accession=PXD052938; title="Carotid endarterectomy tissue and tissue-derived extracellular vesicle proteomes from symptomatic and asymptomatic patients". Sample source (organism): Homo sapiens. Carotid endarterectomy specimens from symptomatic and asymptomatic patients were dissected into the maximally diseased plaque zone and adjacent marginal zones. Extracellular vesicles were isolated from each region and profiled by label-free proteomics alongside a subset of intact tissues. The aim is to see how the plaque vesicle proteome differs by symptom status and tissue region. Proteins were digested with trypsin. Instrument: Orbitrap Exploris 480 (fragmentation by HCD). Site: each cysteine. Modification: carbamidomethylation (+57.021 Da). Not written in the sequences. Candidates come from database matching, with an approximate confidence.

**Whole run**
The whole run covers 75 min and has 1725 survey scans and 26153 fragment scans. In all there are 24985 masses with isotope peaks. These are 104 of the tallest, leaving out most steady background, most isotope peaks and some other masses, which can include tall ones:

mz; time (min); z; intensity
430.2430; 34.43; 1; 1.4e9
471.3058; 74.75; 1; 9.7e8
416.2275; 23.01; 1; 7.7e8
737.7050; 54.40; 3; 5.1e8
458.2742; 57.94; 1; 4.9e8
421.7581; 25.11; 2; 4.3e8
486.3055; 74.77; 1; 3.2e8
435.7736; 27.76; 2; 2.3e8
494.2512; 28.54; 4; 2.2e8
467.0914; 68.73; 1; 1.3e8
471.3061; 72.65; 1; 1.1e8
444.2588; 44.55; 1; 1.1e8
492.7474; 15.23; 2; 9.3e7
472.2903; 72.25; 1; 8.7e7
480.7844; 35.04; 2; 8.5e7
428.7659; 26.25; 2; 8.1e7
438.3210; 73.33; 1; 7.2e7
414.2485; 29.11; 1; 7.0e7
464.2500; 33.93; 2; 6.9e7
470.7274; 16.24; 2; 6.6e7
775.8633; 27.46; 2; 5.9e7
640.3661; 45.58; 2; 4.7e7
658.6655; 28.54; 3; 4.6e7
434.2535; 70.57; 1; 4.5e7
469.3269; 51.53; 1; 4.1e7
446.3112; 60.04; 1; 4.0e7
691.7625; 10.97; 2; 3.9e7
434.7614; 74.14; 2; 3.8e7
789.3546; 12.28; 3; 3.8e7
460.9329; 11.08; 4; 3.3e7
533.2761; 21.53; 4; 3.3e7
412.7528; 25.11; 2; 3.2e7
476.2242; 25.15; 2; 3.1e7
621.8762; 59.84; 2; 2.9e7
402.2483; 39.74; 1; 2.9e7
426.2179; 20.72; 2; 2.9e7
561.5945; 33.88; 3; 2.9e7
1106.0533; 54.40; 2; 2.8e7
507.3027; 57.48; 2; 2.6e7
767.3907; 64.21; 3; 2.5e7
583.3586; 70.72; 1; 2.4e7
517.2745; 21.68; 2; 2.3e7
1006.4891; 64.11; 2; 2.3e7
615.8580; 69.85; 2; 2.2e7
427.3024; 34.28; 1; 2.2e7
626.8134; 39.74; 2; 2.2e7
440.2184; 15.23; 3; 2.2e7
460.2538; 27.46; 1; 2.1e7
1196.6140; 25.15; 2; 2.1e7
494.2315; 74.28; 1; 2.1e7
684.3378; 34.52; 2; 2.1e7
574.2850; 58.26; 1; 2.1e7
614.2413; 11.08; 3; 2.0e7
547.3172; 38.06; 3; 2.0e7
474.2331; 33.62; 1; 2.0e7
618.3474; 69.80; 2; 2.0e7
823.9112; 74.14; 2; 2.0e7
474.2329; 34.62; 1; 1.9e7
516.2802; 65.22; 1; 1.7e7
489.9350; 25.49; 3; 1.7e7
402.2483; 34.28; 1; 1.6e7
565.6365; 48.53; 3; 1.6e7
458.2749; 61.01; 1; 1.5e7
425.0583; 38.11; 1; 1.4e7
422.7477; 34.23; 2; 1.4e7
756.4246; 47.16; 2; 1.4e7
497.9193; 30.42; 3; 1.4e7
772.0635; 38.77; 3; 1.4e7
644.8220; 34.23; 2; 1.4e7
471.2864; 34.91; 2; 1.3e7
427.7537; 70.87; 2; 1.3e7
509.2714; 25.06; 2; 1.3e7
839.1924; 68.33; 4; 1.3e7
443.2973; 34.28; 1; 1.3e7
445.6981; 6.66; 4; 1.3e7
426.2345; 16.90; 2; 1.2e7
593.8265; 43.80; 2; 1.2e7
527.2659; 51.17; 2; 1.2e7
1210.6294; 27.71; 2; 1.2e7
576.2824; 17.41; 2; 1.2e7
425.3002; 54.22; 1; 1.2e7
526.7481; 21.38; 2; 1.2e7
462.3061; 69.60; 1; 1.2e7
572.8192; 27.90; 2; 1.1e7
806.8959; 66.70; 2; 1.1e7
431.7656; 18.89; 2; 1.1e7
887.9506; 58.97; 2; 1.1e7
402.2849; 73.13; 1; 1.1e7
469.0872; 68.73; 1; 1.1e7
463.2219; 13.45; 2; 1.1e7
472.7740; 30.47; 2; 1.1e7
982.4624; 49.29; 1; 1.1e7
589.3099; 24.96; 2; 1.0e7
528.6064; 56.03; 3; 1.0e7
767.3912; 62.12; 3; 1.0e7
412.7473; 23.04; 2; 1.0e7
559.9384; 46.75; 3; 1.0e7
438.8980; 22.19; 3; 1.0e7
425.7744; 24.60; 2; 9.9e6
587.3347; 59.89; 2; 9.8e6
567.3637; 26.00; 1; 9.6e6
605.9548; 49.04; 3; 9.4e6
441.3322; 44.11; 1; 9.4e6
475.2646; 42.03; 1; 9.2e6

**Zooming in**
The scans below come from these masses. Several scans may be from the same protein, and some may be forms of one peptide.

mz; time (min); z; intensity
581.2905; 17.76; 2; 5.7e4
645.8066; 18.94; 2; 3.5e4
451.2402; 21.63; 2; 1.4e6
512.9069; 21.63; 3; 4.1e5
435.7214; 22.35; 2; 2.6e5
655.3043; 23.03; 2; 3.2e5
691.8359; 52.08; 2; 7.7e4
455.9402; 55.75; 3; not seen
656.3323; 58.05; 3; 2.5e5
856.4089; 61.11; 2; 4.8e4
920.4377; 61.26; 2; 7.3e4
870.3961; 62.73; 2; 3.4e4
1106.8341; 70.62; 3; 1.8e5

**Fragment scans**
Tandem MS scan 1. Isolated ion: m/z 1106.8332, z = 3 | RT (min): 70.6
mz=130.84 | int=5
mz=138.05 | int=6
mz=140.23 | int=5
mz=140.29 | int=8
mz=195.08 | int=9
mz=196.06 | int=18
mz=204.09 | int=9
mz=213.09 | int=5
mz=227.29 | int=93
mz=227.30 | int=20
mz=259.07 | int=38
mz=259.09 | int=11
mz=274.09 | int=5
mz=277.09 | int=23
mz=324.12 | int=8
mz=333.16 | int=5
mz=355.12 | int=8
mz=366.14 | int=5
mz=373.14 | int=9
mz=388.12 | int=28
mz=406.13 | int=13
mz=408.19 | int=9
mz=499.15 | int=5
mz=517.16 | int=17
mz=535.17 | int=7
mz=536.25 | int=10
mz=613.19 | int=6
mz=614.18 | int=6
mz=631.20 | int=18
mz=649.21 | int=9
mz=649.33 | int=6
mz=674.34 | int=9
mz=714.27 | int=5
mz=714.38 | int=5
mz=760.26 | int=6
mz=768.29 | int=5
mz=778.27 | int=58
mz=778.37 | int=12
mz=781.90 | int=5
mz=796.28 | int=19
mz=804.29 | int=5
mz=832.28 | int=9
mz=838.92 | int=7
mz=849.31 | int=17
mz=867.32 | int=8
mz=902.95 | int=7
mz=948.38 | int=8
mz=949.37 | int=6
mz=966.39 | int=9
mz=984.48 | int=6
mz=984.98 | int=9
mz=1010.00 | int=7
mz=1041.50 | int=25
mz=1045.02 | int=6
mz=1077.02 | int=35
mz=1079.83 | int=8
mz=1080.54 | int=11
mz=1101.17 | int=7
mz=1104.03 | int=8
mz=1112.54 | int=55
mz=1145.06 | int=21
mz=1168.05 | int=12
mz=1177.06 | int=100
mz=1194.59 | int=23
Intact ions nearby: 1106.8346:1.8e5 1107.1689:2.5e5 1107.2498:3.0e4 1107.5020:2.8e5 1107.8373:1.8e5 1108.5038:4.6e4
Matched peaks: y3 +NM[+15.9949]K at 408.19, y4 +Q at 536.25, y5 +I at 649.33, y6 +E at 778.37, y11 2+ at 674.34, y14 2+ +DTI at 838.92, y15 2+ +Q at 902.95, y16 2+ +Y at 984.48, y17 2+ +N at 1041.50, y18 2+ +A at 1077.02, y19 2+ +A at 1112.54, y20 2+ +E at 1177.06, b2 +EM[+15.9949] at 277.09, b3 +E at 406.13, b4 +E at 535.17, b5 +N at 649.21, b6 +F at 796.28, b7 +A at 867.32, b8 +V at 966.39, y6-CH4SO at 714.38, y18-CH4SO 2+ at 1045.02, y19-CH4SO 2+ at 1080.54, y19-NH3 2+ at 1104.03, y20-CH4SO 2+ at 1145.06, y20-H2O 2+ at 1168.05, b2-CH4SO at 213.09, b2-H2O at 259.07, b3-H2O at 388.12, b4-H2O at 517.16, b5-H2O at 631.20, b6-H2O at 778.27, b7-H2O at 849.31, b8-H2O at 948.38, b8-NH3 at 949.37, a6 at 768.29, precursor-NH3 3+ at 1101.17, int EE at 259.09, int NFA at 333.16, int EEN-H2O at 355.12, int EEN at 373.14, y16 2+ 13C at 984.98
Matches:
#1 EM[+15.9949]EENFAVEAANYQDTIGRLQDEIQNM[+15.9949]K [very high, 99%]
Protein: Vimentin (VIM, P08670)

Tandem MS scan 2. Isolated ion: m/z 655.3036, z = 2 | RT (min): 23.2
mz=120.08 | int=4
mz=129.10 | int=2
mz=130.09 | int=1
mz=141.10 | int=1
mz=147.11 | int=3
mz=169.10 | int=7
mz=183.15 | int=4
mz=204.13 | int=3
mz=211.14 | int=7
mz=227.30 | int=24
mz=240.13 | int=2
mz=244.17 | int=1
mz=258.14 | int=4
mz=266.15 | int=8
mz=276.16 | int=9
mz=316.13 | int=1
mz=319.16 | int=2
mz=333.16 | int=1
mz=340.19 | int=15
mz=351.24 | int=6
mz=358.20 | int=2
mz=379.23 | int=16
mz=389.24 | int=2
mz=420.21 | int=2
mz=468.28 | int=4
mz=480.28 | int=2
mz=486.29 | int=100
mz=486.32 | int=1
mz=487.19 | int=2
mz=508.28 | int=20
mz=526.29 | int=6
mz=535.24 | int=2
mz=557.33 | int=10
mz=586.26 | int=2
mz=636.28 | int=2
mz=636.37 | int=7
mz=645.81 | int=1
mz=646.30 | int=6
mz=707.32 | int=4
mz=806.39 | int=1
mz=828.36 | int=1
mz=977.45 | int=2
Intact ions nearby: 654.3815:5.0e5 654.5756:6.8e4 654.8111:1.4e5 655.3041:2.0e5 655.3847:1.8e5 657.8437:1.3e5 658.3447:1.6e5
Matched peaks: y1 +K at 147.11, y2 +G at 204.13, y3 +D at 319.16, y4 +T at 420.21, y5 +N[+0.9840] at 535.24, y6 +T at 636.28, y7 +A at 707.32, y8 +V at 806.39, y10 +GN at 977.45, b3 +QGF at 333.16, y1-H2O at 129.10, y1-NH3 at 130.09, b3-NH3 at 316.13, b5-NH3 at 487.19, b6-NH3 at 586.26, precursor-H2O 2+ at 646.30, immonium F at 120.08
Matches:
#1 QGFGNVATN[+0.9840]TDGK [high, 90%]
Protein: Fibrinogen beta chain (FGB, P02675)

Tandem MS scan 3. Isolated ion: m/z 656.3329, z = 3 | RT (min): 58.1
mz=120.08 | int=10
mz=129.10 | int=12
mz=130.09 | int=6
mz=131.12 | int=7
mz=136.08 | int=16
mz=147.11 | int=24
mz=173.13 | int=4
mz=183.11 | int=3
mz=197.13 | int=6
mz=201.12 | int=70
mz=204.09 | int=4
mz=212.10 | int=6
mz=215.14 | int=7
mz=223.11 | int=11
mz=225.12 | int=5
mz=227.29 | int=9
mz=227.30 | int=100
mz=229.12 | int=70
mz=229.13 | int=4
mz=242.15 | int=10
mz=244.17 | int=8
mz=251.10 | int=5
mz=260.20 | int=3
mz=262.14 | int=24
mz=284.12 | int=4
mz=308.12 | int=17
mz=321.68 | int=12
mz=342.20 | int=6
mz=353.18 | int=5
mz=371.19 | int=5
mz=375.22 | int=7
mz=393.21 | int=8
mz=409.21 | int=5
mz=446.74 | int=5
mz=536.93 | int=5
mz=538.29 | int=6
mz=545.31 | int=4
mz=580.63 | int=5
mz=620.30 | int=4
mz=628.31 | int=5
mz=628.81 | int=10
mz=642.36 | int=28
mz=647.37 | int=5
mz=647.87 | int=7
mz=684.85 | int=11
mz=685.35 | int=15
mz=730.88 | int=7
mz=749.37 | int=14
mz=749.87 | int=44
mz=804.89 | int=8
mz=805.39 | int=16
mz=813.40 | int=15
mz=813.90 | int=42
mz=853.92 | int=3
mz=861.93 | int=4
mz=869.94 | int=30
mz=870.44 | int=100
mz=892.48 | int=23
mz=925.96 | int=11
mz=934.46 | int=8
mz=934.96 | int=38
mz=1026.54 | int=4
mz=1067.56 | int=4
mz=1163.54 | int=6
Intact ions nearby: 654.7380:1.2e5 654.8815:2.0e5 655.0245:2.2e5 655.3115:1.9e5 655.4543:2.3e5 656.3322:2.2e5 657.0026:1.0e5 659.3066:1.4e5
Matched peaks: y1 +K at 147.11, y2 +D at 262.14, y3 +I at 375.22, y4 +Y at 538.29, y7 +FAN at 870.44, y8 +R at 1026.54, y10 2+ +ND at 628.31, y11 2+ +L at 684.85, y12 2+ +E at 749.37, y13 2+ +Q at 813.40, y14 2+ +L at 869.94, y15 2+ +E at 934.46, b2 +VE at 229.12, b3 +L at 342.20, y1-H2O at 129.10, y1-NH3 at 130.09, y6-H2O 2+ at 353.18, y13-NH3 2+ at 804.89, a2 at 201.12, int LQ at 242.15, int ELQ at 371.19, immonium F at 120.08, immonium Y at 136.08, y11 2+ 13C at 685.35
Matches:
#1 VELQELNDRFANYIDK [very high, 99%]
Protein: Vimentin (VIM, P08670)

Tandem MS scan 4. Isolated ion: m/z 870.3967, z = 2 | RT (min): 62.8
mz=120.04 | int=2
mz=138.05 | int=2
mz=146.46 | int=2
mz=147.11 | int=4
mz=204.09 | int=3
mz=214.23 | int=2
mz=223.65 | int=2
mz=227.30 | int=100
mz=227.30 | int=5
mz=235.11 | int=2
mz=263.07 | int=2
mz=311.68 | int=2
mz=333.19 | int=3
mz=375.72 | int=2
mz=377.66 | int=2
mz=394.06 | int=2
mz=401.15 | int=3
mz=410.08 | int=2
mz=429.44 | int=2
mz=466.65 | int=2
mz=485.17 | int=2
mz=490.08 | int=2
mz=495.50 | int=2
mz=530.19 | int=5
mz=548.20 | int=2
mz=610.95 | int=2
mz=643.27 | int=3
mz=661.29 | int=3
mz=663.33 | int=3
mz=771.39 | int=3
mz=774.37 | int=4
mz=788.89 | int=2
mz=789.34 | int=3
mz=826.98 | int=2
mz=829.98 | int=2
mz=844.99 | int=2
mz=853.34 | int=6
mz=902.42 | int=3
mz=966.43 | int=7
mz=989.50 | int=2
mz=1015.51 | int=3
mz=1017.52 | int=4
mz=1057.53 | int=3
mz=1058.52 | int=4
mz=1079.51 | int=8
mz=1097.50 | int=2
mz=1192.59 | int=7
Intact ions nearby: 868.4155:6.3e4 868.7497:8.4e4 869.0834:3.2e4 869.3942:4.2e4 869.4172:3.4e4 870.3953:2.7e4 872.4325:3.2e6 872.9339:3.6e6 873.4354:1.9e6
Matched peaks: y1 +K at 147.11, y2 +W at 333.19, y6 at 853.34, y7 +I at 966.43, y8 +L at 1079.51, y9 +L at 1192.59, y13 2+ at 788.89, b5 at 548.20, b6 +L at 661.29, b7 +L at 774.37, y6-CH4SO at 789.34, y7-CH4SO at 902.42, y8-CH4SO at 1015.51, b4-H2O at 401.15, b5-H2O at 530.19, b6-H2O at 643.27
Matches:
#1 M[+31.9898]GPTELLIEM[+15.9949]EDWK [high, 90%]
Protein: Fibrinogen beta chain (FGB, P02675)

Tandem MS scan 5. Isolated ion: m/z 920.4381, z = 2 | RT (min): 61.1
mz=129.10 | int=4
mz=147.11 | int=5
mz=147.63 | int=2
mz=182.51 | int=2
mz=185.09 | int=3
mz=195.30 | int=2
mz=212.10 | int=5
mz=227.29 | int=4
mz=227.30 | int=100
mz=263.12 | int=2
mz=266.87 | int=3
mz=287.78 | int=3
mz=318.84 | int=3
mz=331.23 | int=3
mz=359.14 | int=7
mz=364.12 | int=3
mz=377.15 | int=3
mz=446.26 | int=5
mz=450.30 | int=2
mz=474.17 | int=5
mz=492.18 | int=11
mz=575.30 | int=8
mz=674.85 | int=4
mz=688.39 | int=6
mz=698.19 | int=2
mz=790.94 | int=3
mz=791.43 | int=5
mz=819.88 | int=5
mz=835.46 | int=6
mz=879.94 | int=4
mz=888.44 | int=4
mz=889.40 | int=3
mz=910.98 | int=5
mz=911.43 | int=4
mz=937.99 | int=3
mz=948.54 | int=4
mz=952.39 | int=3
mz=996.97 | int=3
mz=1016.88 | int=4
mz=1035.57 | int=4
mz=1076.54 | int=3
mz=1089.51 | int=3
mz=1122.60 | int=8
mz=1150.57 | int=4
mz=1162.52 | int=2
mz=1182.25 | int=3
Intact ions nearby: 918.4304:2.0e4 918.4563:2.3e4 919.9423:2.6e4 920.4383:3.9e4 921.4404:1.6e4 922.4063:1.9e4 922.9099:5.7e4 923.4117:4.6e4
Matched peaks: y1 +K at 147.11, y3 +AI at 331.23, y4 +D at 446.26, y5 +E at 575.30, y6 +I at 688.39, y7 +F at 835.46, y8 +I at 948.54, y9 +S at 1035.57, y10 +S at 1122.60, y12 2+ +PE at 674.85, b4 at 377.15, b5 +D at 492.18, y1-H2O at 129.10, b3-H2O at 212.10, b4-H2O at 359.14, b5-H2O at 474.17, precursor-CH4SO 2+ at 888.44, precursor-H2O 2+ at 911.43, int TM[+15.9949]D at 364.12
Matches:
#1 AGTM[+15.9949]DPESSIFIEDAIK [very high, 99%]
Protein: Apolipoprotein L1 (APOL1, O14791)

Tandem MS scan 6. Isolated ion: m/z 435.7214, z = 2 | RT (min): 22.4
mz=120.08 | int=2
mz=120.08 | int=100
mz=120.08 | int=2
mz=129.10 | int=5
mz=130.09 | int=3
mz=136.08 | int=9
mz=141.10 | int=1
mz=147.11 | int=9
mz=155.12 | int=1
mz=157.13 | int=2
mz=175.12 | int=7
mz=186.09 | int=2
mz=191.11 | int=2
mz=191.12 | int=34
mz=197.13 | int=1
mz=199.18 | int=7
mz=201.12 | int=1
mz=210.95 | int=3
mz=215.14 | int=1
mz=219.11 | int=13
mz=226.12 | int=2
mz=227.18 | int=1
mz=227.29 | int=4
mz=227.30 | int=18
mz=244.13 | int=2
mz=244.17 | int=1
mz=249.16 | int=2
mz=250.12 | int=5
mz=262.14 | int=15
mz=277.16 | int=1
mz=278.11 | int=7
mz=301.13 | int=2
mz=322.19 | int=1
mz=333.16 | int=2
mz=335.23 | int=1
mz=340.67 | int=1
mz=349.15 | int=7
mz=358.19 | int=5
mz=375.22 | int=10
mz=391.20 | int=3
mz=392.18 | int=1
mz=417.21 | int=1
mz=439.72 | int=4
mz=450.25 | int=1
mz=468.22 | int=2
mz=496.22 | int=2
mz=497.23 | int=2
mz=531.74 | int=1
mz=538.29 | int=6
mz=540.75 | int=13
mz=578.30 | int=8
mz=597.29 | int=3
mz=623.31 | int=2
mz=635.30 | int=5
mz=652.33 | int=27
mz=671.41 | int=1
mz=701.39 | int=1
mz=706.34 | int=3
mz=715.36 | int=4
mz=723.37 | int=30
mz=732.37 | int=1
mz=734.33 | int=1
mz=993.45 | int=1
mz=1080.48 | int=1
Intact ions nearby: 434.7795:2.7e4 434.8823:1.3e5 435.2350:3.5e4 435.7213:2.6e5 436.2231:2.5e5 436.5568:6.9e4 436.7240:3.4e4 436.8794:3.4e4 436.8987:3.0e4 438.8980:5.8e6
Against scan 3, this peptide measures about 1096.55 Da lighter. Shared peaks include scan 3's y1, y2, y3 and y4.
Matched peaks: y1 +K at 147.11, y2 +D at 262.14, y3 +I at 375.22, y4 +Y at 538.29, y5 +N at 652.33, y6 +A at 723.37, b2 +FA at 219.11, b3 +N at 333.16, b4 +Y at 496.22, y1-H2O at 129.10, y1-NH3 at 130.09, y2-H2O at 244.13, y5-NH3 at 635.30, y6-NH3 at 706.34, a2 at 191.12, a4 at 468.22, int AN at 186.09, int YI-CO at 249.16, int NY-CO at 250.12, int YI at 277.16, int NY at 278.11, int ANY at 349.15, int NYI at 391.20, int YID at 392.18, immonium F at 120.08, immonium Y at 136.08
Matches:
#1 FANYIDK [very high, 99%]
Protein: Vimentin (VIM, P08670)
Likely co-fragmented peptide: IISDYHQQFR/3 at m/z 436.22, with y1 at 175.12, b2 at 227.18, y2 at 322.19, y3 at 450.25, y4 at 578.30, y5 at 715.36, y7 at 993.45, y8 at 1080.48

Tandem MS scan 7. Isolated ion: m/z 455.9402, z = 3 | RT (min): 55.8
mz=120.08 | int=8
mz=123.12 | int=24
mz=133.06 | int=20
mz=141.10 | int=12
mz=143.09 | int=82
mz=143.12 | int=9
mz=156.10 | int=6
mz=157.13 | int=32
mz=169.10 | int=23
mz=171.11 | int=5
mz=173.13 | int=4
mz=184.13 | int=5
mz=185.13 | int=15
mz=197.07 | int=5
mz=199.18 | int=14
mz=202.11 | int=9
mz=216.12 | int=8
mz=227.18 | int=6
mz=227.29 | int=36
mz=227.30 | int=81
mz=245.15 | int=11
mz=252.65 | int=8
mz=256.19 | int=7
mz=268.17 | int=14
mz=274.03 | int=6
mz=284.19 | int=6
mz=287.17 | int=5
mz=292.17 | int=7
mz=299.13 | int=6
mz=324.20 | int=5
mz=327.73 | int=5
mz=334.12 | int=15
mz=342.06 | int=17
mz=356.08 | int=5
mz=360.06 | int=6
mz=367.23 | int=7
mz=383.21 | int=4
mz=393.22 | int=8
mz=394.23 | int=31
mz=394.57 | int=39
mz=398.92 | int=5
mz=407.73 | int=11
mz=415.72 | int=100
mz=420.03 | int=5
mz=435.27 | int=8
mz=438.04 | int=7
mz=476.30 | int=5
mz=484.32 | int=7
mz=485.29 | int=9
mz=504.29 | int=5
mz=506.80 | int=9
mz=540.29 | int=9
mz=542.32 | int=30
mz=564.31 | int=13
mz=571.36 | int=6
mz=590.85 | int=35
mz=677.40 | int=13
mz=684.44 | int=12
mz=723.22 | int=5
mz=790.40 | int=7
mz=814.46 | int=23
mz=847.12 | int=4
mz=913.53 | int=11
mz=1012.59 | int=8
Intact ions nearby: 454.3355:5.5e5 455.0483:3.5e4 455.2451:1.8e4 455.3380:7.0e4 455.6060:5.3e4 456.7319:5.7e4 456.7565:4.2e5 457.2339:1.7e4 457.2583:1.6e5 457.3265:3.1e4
Matched peaks: none
Matches: unassigned

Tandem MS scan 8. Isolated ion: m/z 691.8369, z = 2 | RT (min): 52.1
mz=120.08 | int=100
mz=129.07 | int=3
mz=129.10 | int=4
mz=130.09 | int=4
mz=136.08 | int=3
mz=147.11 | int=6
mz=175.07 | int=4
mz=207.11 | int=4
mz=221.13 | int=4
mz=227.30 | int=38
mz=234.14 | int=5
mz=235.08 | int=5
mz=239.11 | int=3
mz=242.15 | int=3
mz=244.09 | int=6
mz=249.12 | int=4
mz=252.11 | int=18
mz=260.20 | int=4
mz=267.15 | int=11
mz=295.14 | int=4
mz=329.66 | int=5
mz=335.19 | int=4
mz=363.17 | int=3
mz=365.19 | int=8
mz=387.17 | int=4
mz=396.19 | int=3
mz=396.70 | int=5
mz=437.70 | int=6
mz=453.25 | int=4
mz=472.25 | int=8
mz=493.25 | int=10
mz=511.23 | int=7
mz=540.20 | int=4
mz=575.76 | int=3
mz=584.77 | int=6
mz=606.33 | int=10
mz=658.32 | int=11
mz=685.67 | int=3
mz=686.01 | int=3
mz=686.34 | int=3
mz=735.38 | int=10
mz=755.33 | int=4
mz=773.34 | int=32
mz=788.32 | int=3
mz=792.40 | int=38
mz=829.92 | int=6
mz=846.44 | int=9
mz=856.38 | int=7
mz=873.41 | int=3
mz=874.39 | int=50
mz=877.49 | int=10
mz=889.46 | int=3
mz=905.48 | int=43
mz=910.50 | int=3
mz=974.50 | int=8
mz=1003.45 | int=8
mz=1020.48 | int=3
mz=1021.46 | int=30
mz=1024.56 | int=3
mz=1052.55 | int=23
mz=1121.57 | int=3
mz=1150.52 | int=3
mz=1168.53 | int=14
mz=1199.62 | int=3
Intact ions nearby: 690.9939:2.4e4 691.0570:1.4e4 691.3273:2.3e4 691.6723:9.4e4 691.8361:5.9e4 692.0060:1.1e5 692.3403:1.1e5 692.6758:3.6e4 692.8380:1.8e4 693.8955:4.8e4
Matched peaks: y1 +K at 147.11, y2 +L at 260.20, y6 at 846.44, y7 +Q at 974.50, y8 +F at 1121.57, b2 +SS at 175.07, y1-H2O at 129.10, y1-NH3 at 130.09, y7-CH4SO at 910.50, b3-H2O at 244.09, int SFQ at 363.17, immonium F at 120.08, immonium Y at 136.08
Matches:
#1 SSSFQYM[+15.9949]YLLK [moderate, 75%]
Protein: Fibrinogen beta chain (FGB, P02675), if the peptide is right

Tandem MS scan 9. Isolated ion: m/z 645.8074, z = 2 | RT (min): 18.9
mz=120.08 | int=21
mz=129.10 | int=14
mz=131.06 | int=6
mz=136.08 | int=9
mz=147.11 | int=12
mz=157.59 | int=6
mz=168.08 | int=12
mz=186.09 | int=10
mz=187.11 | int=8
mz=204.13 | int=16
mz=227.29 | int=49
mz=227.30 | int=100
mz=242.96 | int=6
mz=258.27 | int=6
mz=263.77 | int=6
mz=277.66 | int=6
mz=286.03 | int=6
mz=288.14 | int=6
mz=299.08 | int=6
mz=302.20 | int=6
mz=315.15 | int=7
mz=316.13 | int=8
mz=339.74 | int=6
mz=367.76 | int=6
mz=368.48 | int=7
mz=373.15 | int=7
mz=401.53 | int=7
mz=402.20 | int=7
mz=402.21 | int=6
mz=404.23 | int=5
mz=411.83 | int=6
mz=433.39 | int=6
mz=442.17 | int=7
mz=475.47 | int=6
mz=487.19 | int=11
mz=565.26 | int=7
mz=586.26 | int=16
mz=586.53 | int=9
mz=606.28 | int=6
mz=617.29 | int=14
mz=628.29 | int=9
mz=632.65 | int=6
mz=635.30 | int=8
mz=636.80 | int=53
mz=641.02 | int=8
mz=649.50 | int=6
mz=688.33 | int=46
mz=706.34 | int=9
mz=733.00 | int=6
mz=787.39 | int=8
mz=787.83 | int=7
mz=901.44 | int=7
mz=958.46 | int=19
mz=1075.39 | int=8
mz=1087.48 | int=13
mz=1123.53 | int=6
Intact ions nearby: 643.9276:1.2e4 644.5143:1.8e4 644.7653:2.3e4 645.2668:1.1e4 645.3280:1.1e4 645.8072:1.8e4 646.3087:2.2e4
Matched peaks: none
Matches: no peptide assigned

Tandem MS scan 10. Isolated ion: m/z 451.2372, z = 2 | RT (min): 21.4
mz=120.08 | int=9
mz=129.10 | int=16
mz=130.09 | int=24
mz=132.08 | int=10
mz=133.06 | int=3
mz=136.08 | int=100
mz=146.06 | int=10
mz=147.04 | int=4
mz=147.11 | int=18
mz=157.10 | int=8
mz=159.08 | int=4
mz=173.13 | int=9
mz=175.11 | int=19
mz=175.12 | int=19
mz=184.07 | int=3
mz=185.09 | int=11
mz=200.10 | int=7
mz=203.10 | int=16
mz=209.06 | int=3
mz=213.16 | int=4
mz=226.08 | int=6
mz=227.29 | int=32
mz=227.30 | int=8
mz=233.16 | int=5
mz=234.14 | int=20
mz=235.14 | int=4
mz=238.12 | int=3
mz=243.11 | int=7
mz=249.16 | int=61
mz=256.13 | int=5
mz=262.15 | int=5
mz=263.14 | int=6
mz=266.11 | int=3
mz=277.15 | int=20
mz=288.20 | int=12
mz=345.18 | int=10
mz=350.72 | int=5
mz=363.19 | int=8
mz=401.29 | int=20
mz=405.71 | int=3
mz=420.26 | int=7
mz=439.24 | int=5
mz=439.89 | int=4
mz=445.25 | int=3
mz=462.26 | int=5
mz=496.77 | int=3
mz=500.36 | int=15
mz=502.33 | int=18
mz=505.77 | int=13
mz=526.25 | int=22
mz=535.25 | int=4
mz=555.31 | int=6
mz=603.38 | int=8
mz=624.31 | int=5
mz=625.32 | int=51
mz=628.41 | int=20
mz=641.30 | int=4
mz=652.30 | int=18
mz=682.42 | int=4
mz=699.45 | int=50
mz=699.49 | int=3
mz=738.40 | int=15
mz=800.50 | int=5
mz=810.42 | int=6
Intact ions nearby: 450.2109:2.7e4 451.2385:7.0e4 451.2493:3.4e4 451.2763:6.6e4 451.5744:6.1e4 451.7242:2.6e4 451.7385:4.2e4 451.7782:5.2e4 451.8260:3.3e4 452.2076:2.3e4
Matched peaks: y1 +K at 147.11, y2 +S at 234.14, y3 +E at 363.19, y4 +Y at 526.25, y5 +V at 625.32, y6 +L at 738.40, b2 +YL at 277.15, y1-H2O at 129.10, y1-NH3 at 130.09, y3-H2O at 345.18, a2 at 249.16, int LV at 213.16, int VY-CO at 235.14, int VY at 263.14, immonium Y at 136.08
Matches:
#1 YLVYESK [very high, 99%]
Protein: Apolipoprotein L1 (APOL1, O14791)

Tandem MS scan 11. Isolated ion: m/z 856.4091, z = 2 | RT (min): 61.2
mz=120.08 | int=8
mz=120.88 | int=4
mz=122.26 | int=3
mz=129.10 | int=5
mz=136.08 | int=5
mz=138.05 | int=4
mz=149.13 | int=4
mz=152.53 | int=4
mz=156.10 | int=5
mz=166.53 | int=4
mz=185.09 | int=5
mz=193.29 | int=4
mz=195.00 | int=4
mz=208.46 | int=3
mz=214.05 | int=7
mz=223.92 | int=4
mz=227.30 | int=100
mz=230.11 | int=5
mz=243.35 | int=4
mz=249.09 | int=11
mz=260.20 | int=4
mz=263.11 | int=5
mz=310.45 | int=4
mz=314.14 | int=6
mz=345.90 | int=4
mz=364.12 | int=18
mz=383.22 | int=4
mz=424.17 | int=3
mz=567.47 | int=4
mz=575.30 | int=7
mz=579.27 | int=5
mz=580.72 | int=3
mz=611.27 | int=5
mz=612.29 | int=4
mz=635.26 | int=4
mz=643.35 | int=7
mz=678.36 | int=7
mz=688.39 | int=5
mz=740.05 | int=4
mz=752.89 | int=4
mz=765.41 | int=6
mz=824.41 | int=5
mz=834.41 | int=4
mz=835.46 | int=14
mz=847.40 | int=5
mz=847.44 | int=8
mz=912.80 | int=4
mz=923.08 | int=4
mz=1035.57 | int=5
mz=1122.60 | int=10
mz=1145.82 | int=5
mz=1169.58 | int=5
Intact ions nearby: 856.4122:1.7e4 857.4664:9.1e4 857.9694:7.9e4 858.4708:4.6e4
Compared with scan 5, the neutral mass is about 128.06 Da lighter. Recurring here: scan 5's y5, y6, y7, y9 and y10. Shifted by that mass: scan 5's b4 to 249.09 (b2 here), b5 to 364.12 (b3 here).
Matched peaks: y2 +IK at 260.20, y5 +EDA at 575.30, y6 +I at 688.39, y7 +F at 835.46, y9 +SI at 1035.57, y10 +S at 1122.60, b2 +TM[+15.9949] at 249.09, b3 +D at 364.12, y1-H2O at 129.10, b2-CH4SO at 185.09, precursor-CH4SO 2+ at 824.41, precursor-H2O 2+ at 847.40, int PES at 314.14, immonium F at 120.08
Matches:
#1 TM[+15.9949]DPESSIFIEDAIK [very high, 99%]
Protein: Apolipoprotein L1 (APOL1, O14791)

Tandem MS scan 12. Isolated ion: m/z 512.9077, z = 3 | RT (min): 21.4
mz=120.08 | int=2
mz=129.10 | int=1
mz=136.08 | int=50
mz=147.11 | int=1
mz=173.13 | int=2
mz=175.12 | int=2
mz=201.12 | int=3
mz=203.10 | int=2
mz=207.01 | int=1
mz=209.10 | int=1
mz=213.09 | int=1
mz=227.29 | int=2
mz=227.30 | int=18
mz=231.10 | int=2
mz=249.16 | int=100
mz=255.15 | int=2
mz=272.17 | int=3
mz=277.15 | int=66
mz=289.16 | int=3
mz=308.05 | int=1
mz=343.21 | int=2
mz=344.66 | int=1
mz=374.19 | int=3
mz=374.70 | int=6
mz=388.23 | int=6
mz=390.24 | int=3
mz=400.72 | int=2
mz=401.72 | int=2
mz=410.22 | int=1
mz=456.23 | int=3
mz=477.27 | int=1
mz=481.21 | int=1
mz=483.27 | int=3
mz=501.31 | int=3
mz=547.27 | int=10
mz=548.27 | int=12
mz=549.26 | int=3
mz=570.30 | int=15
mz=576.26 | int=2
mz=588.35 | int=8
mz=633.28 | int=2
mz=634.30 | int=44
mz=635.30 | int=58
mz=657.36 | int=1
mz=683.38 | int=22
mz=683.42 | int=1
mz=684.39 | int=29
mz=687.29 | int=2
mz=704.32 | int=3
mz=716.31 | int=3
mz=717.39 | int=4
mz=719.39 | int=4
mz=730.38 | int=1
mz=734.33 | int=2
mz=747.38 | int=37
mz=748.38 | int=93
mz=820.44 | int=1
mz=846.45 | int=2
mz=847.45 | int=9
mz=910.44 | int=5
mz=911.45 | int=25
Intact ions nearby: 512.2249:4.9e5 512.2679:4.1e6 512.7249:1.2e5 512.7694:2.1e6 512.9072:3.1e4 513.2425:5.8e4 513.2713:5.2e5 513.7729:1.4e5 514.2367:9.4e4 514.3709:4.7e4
Matched peaks: y1 +K at 147.11, y5 at 576.26, y6 +Q at 704.32, b2 +AH at 209.10, b6 at 633.28, b7 +T at 734.33, y1-H2O at 129.10, y6-NH3 at 687.29, b7-H2O at 716.31, immonium F at 120.08, immonium Y at 136.08
Matches:
#1 AHYGGFTVQN[+0.9840]EANK [low, 40%]
#2 AHYGGFTVQNEAN[+0.9840]K [low, 40%]
Protein: Fibrinogen beta chain (FGB, P02675), if the peptide is right

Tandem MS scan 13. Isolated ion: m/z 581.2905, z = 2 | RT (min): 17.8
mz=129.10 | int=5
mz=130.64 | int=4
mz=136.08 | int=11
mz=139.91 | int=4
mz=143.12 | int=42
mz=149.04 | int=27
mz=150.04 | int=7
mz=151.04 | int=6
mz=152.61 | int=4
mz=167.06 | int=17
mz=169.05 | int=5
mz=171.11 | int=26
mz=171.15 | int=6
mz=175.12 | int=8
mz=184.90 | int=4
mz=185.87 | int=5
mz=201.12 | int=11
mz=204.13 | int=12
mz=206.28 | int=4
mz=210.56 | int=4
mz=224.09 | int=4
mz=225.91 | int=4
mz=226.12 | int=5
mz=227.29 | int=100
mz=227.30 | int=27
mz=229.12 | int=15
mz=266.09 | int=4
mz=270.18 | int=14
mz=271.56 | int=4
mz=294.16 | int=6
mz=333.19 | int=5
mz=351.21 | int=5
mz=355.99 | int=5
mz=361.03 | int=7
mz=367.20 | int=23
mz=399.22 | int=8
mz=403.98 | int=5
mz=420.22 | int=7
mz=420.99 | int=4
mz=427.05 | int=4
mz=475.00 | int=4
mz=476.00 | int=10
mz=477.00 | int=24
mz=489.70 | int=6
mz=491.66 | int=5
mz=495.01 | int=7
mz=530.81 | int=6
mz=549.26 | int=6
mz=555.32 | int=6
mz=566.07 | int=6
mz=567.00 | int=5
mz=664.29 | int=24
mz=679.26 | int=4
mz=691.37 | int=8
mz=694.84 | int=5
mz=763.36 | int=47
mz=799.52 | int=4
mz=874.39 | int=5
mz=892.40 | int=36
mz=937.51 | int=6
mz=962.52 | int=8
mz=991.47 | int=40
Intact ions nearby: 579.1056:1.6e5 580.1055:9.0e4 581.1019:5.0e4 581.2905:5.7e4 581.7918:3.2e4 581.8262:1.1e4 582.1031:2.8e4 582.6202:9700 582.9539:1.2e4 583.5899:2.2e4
Matched peaks: y1 +R at 175.12, y3 +GT at 333.19, y4 +S at 420.22, y5 +E at 549.26, y6 +D at 664.29, y7 +V at 763.36, y8 +E at 892.40, y9 +V at 991.47, b2 +AV at 171.11, b3 +V at 270.18, b4 +E at 399.22, y8-H2O at 874.39, a2 at 143.12
Matches:
#1 AVVEVDESGTR [very high, 99%]
Protein: Plasma serine protease inhibitor (SERPINA5, P05154)

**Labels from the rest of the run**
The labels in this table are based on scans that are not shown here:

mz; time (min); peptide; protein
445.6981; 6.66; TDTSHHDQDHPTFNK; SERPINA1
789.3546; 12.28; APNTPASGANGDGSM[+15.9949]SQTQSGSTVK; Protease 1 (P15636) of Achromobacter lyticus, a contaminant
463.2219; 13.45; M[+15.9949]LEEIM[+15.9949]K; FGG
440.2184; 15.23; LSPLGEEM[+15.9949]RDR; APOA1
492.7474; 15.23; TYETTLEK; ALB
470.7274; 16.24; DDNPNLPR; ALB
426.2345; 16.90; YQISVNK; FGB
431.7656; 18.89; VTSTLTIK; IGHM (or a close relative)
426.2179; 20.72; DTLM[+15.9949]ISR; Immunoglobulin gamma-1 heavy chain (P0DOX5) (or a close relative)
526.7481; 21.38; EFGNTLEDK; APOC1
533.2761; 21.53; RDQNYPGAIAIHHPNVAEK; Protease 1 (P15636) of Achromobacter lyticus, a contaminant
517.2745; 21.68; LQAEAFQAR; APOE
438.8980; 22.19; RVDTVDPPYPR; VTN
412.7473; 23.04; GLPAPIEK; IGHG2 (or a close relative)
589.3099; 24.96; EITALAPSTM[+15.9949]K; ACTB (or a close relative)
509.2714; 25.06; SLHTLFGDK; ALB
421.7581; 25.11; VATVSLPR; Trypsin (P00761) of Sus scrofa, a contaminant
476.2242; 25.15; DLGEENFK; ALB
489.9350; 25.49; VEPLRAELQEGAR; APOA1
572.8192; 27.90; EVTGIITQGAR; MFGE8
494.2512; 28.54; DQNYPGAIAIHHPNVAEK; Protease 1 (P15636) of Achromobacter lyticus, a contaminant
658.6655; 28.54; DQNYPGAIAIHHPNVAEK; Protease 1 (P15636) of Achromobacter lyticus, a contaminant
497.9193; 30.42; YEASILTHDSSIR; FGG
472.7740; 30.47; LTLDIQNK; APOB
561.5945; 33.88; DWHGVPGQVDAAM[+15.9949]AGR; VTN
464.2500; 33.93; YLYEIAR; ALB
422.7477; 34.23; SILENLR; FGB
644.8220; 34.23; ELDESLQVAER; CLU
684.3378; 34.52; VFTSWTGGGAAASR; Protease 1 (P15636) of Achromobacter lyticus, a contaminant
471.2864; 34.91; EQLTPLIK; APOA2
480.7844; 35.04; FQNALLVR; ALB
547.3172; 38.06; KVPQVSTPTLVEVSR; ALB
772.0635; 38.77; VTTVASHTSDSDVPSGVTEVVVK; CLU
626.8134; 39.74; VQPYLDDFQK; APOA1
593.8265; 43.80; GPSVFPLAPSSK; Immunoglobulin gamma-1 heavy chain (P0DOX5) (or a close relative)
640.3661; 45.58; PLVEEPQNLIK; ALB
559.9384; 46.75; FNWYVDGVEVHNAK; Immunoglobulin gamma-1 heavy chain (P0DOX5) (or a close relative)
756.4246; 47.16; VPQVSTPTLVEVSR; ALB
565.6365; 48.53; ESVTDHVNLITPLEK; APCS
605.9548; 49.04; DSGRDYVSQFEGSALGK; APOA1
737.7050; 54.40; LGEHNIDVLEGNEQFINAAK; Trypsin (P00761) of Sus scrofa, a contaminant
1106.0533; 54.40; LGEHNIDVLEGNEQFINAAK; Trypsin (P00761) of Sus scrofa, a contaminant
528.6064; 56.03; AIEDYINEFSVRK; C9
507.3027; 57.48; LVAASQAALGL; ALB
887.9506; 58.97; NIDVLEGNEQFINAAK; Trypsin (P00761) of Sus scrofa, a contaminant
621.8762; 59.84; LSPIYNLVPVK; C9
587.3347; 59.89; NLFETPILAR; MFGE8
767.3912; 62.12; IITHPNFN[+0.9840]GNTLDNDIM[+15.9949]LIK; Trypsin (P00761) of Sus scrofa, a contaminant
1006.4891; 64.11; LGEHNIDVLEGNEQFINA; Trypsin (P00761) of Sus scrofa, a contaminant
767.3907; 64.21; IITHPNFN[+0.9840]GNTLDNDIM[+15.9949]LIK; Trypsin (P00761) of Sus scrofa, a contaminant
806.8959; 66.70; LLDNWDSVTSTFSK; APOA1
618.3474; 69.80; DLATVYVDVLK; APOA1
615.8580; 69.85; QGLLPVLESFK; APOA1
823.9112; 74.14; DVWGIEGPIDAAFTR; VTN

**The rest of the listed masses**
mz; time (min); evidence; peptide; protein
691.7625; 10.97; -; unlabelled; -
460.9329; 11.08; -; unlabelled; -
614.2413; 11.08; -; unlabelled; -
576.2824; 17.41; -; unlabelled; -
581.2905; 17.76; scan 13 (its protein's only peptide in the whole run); AVVEVDESGTR; SERPINA5 (rests on one peptide)
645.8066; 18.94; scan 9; unlabelled; -
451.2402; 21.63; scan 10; YLVYESK; APOL1
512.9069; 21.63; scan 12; AHYGGFTVQN[+0.9840]EANK (only a guess); FGB, if the peptide is right
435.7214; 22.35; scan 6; FANYIDK; VIM
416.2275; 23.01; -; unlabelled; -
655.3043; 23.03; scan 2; QGFGNVATN[+0.9840]TDGK; FGB
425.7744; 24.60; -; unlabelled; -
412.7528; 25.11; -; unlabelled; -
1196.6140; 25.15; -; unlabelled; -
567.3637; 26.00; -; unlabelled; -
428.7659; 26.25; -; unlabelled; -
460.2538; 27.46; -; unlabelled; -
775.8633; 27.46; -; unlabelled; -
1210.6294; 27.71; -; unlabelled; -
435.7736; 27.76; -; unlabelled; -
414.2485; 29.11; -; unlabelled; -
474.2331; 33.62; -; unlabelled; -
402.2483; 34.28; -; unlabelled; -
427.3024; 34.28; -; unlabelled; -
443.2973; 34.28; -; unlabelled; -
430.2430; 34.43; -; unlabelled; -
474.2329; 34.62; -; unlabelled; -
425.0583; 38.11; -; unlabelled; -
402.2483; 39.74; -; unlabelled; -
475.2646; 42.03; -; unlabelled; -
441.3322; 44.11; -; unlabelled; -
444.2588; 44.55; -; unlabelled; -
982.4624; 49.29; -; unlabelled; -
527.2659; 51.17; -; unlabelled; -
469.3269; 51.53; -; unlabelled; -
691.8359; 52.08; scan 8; SSSFQYM[+15.9949]YLLK (uncertain); FGB, if the peptide is right
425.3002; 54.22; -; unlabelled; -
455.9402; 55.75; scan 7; unlabelled; -
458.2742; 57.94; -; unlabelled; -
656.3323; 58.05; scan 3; VELQELNDRFANYIDK; VIM
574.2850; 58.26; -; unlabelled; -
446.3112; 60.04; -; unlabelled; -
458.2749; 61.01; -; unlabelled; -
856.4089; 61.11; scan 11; TM[+15.9949]DPESSIFIEDAIK; APOL1
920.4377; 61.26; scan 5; AGTM[+15.9949]DPESSIFIEDAIK; APOL1
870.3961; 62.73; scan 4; M[+31.9898]GPTELLIEM[+15.9949]EDWK; FGB
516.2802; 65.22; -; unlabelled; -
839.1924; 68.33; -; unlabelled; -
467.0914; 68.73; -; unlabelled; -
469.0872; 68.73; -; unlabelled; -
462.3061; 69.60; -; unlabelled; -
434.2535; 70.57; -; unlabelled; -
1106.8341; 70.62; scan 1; EM[+15.9949]EENFAVEAANYQDTIGRLQDEIQNM[+15.9949]K; VIM
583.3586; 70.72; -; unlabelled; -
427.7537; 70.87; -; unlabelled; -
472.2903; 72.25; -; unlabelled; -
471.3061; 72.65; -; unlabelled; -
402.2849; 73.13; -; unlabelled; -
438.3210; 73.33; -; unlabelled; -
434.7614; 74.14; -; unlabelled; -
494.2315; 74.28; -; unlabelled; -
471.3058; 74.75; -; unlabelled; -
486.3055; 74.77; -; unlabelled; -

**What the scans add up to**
- Scans 1, 3 and 6: 3 peptides of Vimentin (VIM, P08670). These scans cover residues 105-120 and 346-373 of its 466 residues.
- Scans 2 and 4: 2 peptides of Fibrinogen beta chain (FGB, P02675). These scans cover residues 301-313 and 335-348 of its 491 residues. Scans 8 and 12 may belong here too.
- Scans 5, 10 and 11: 3 peptides of Apolipoprotein L1 (APOL1, O14791). These scans cover residues 57-73 and 351-357 of its 398 residues.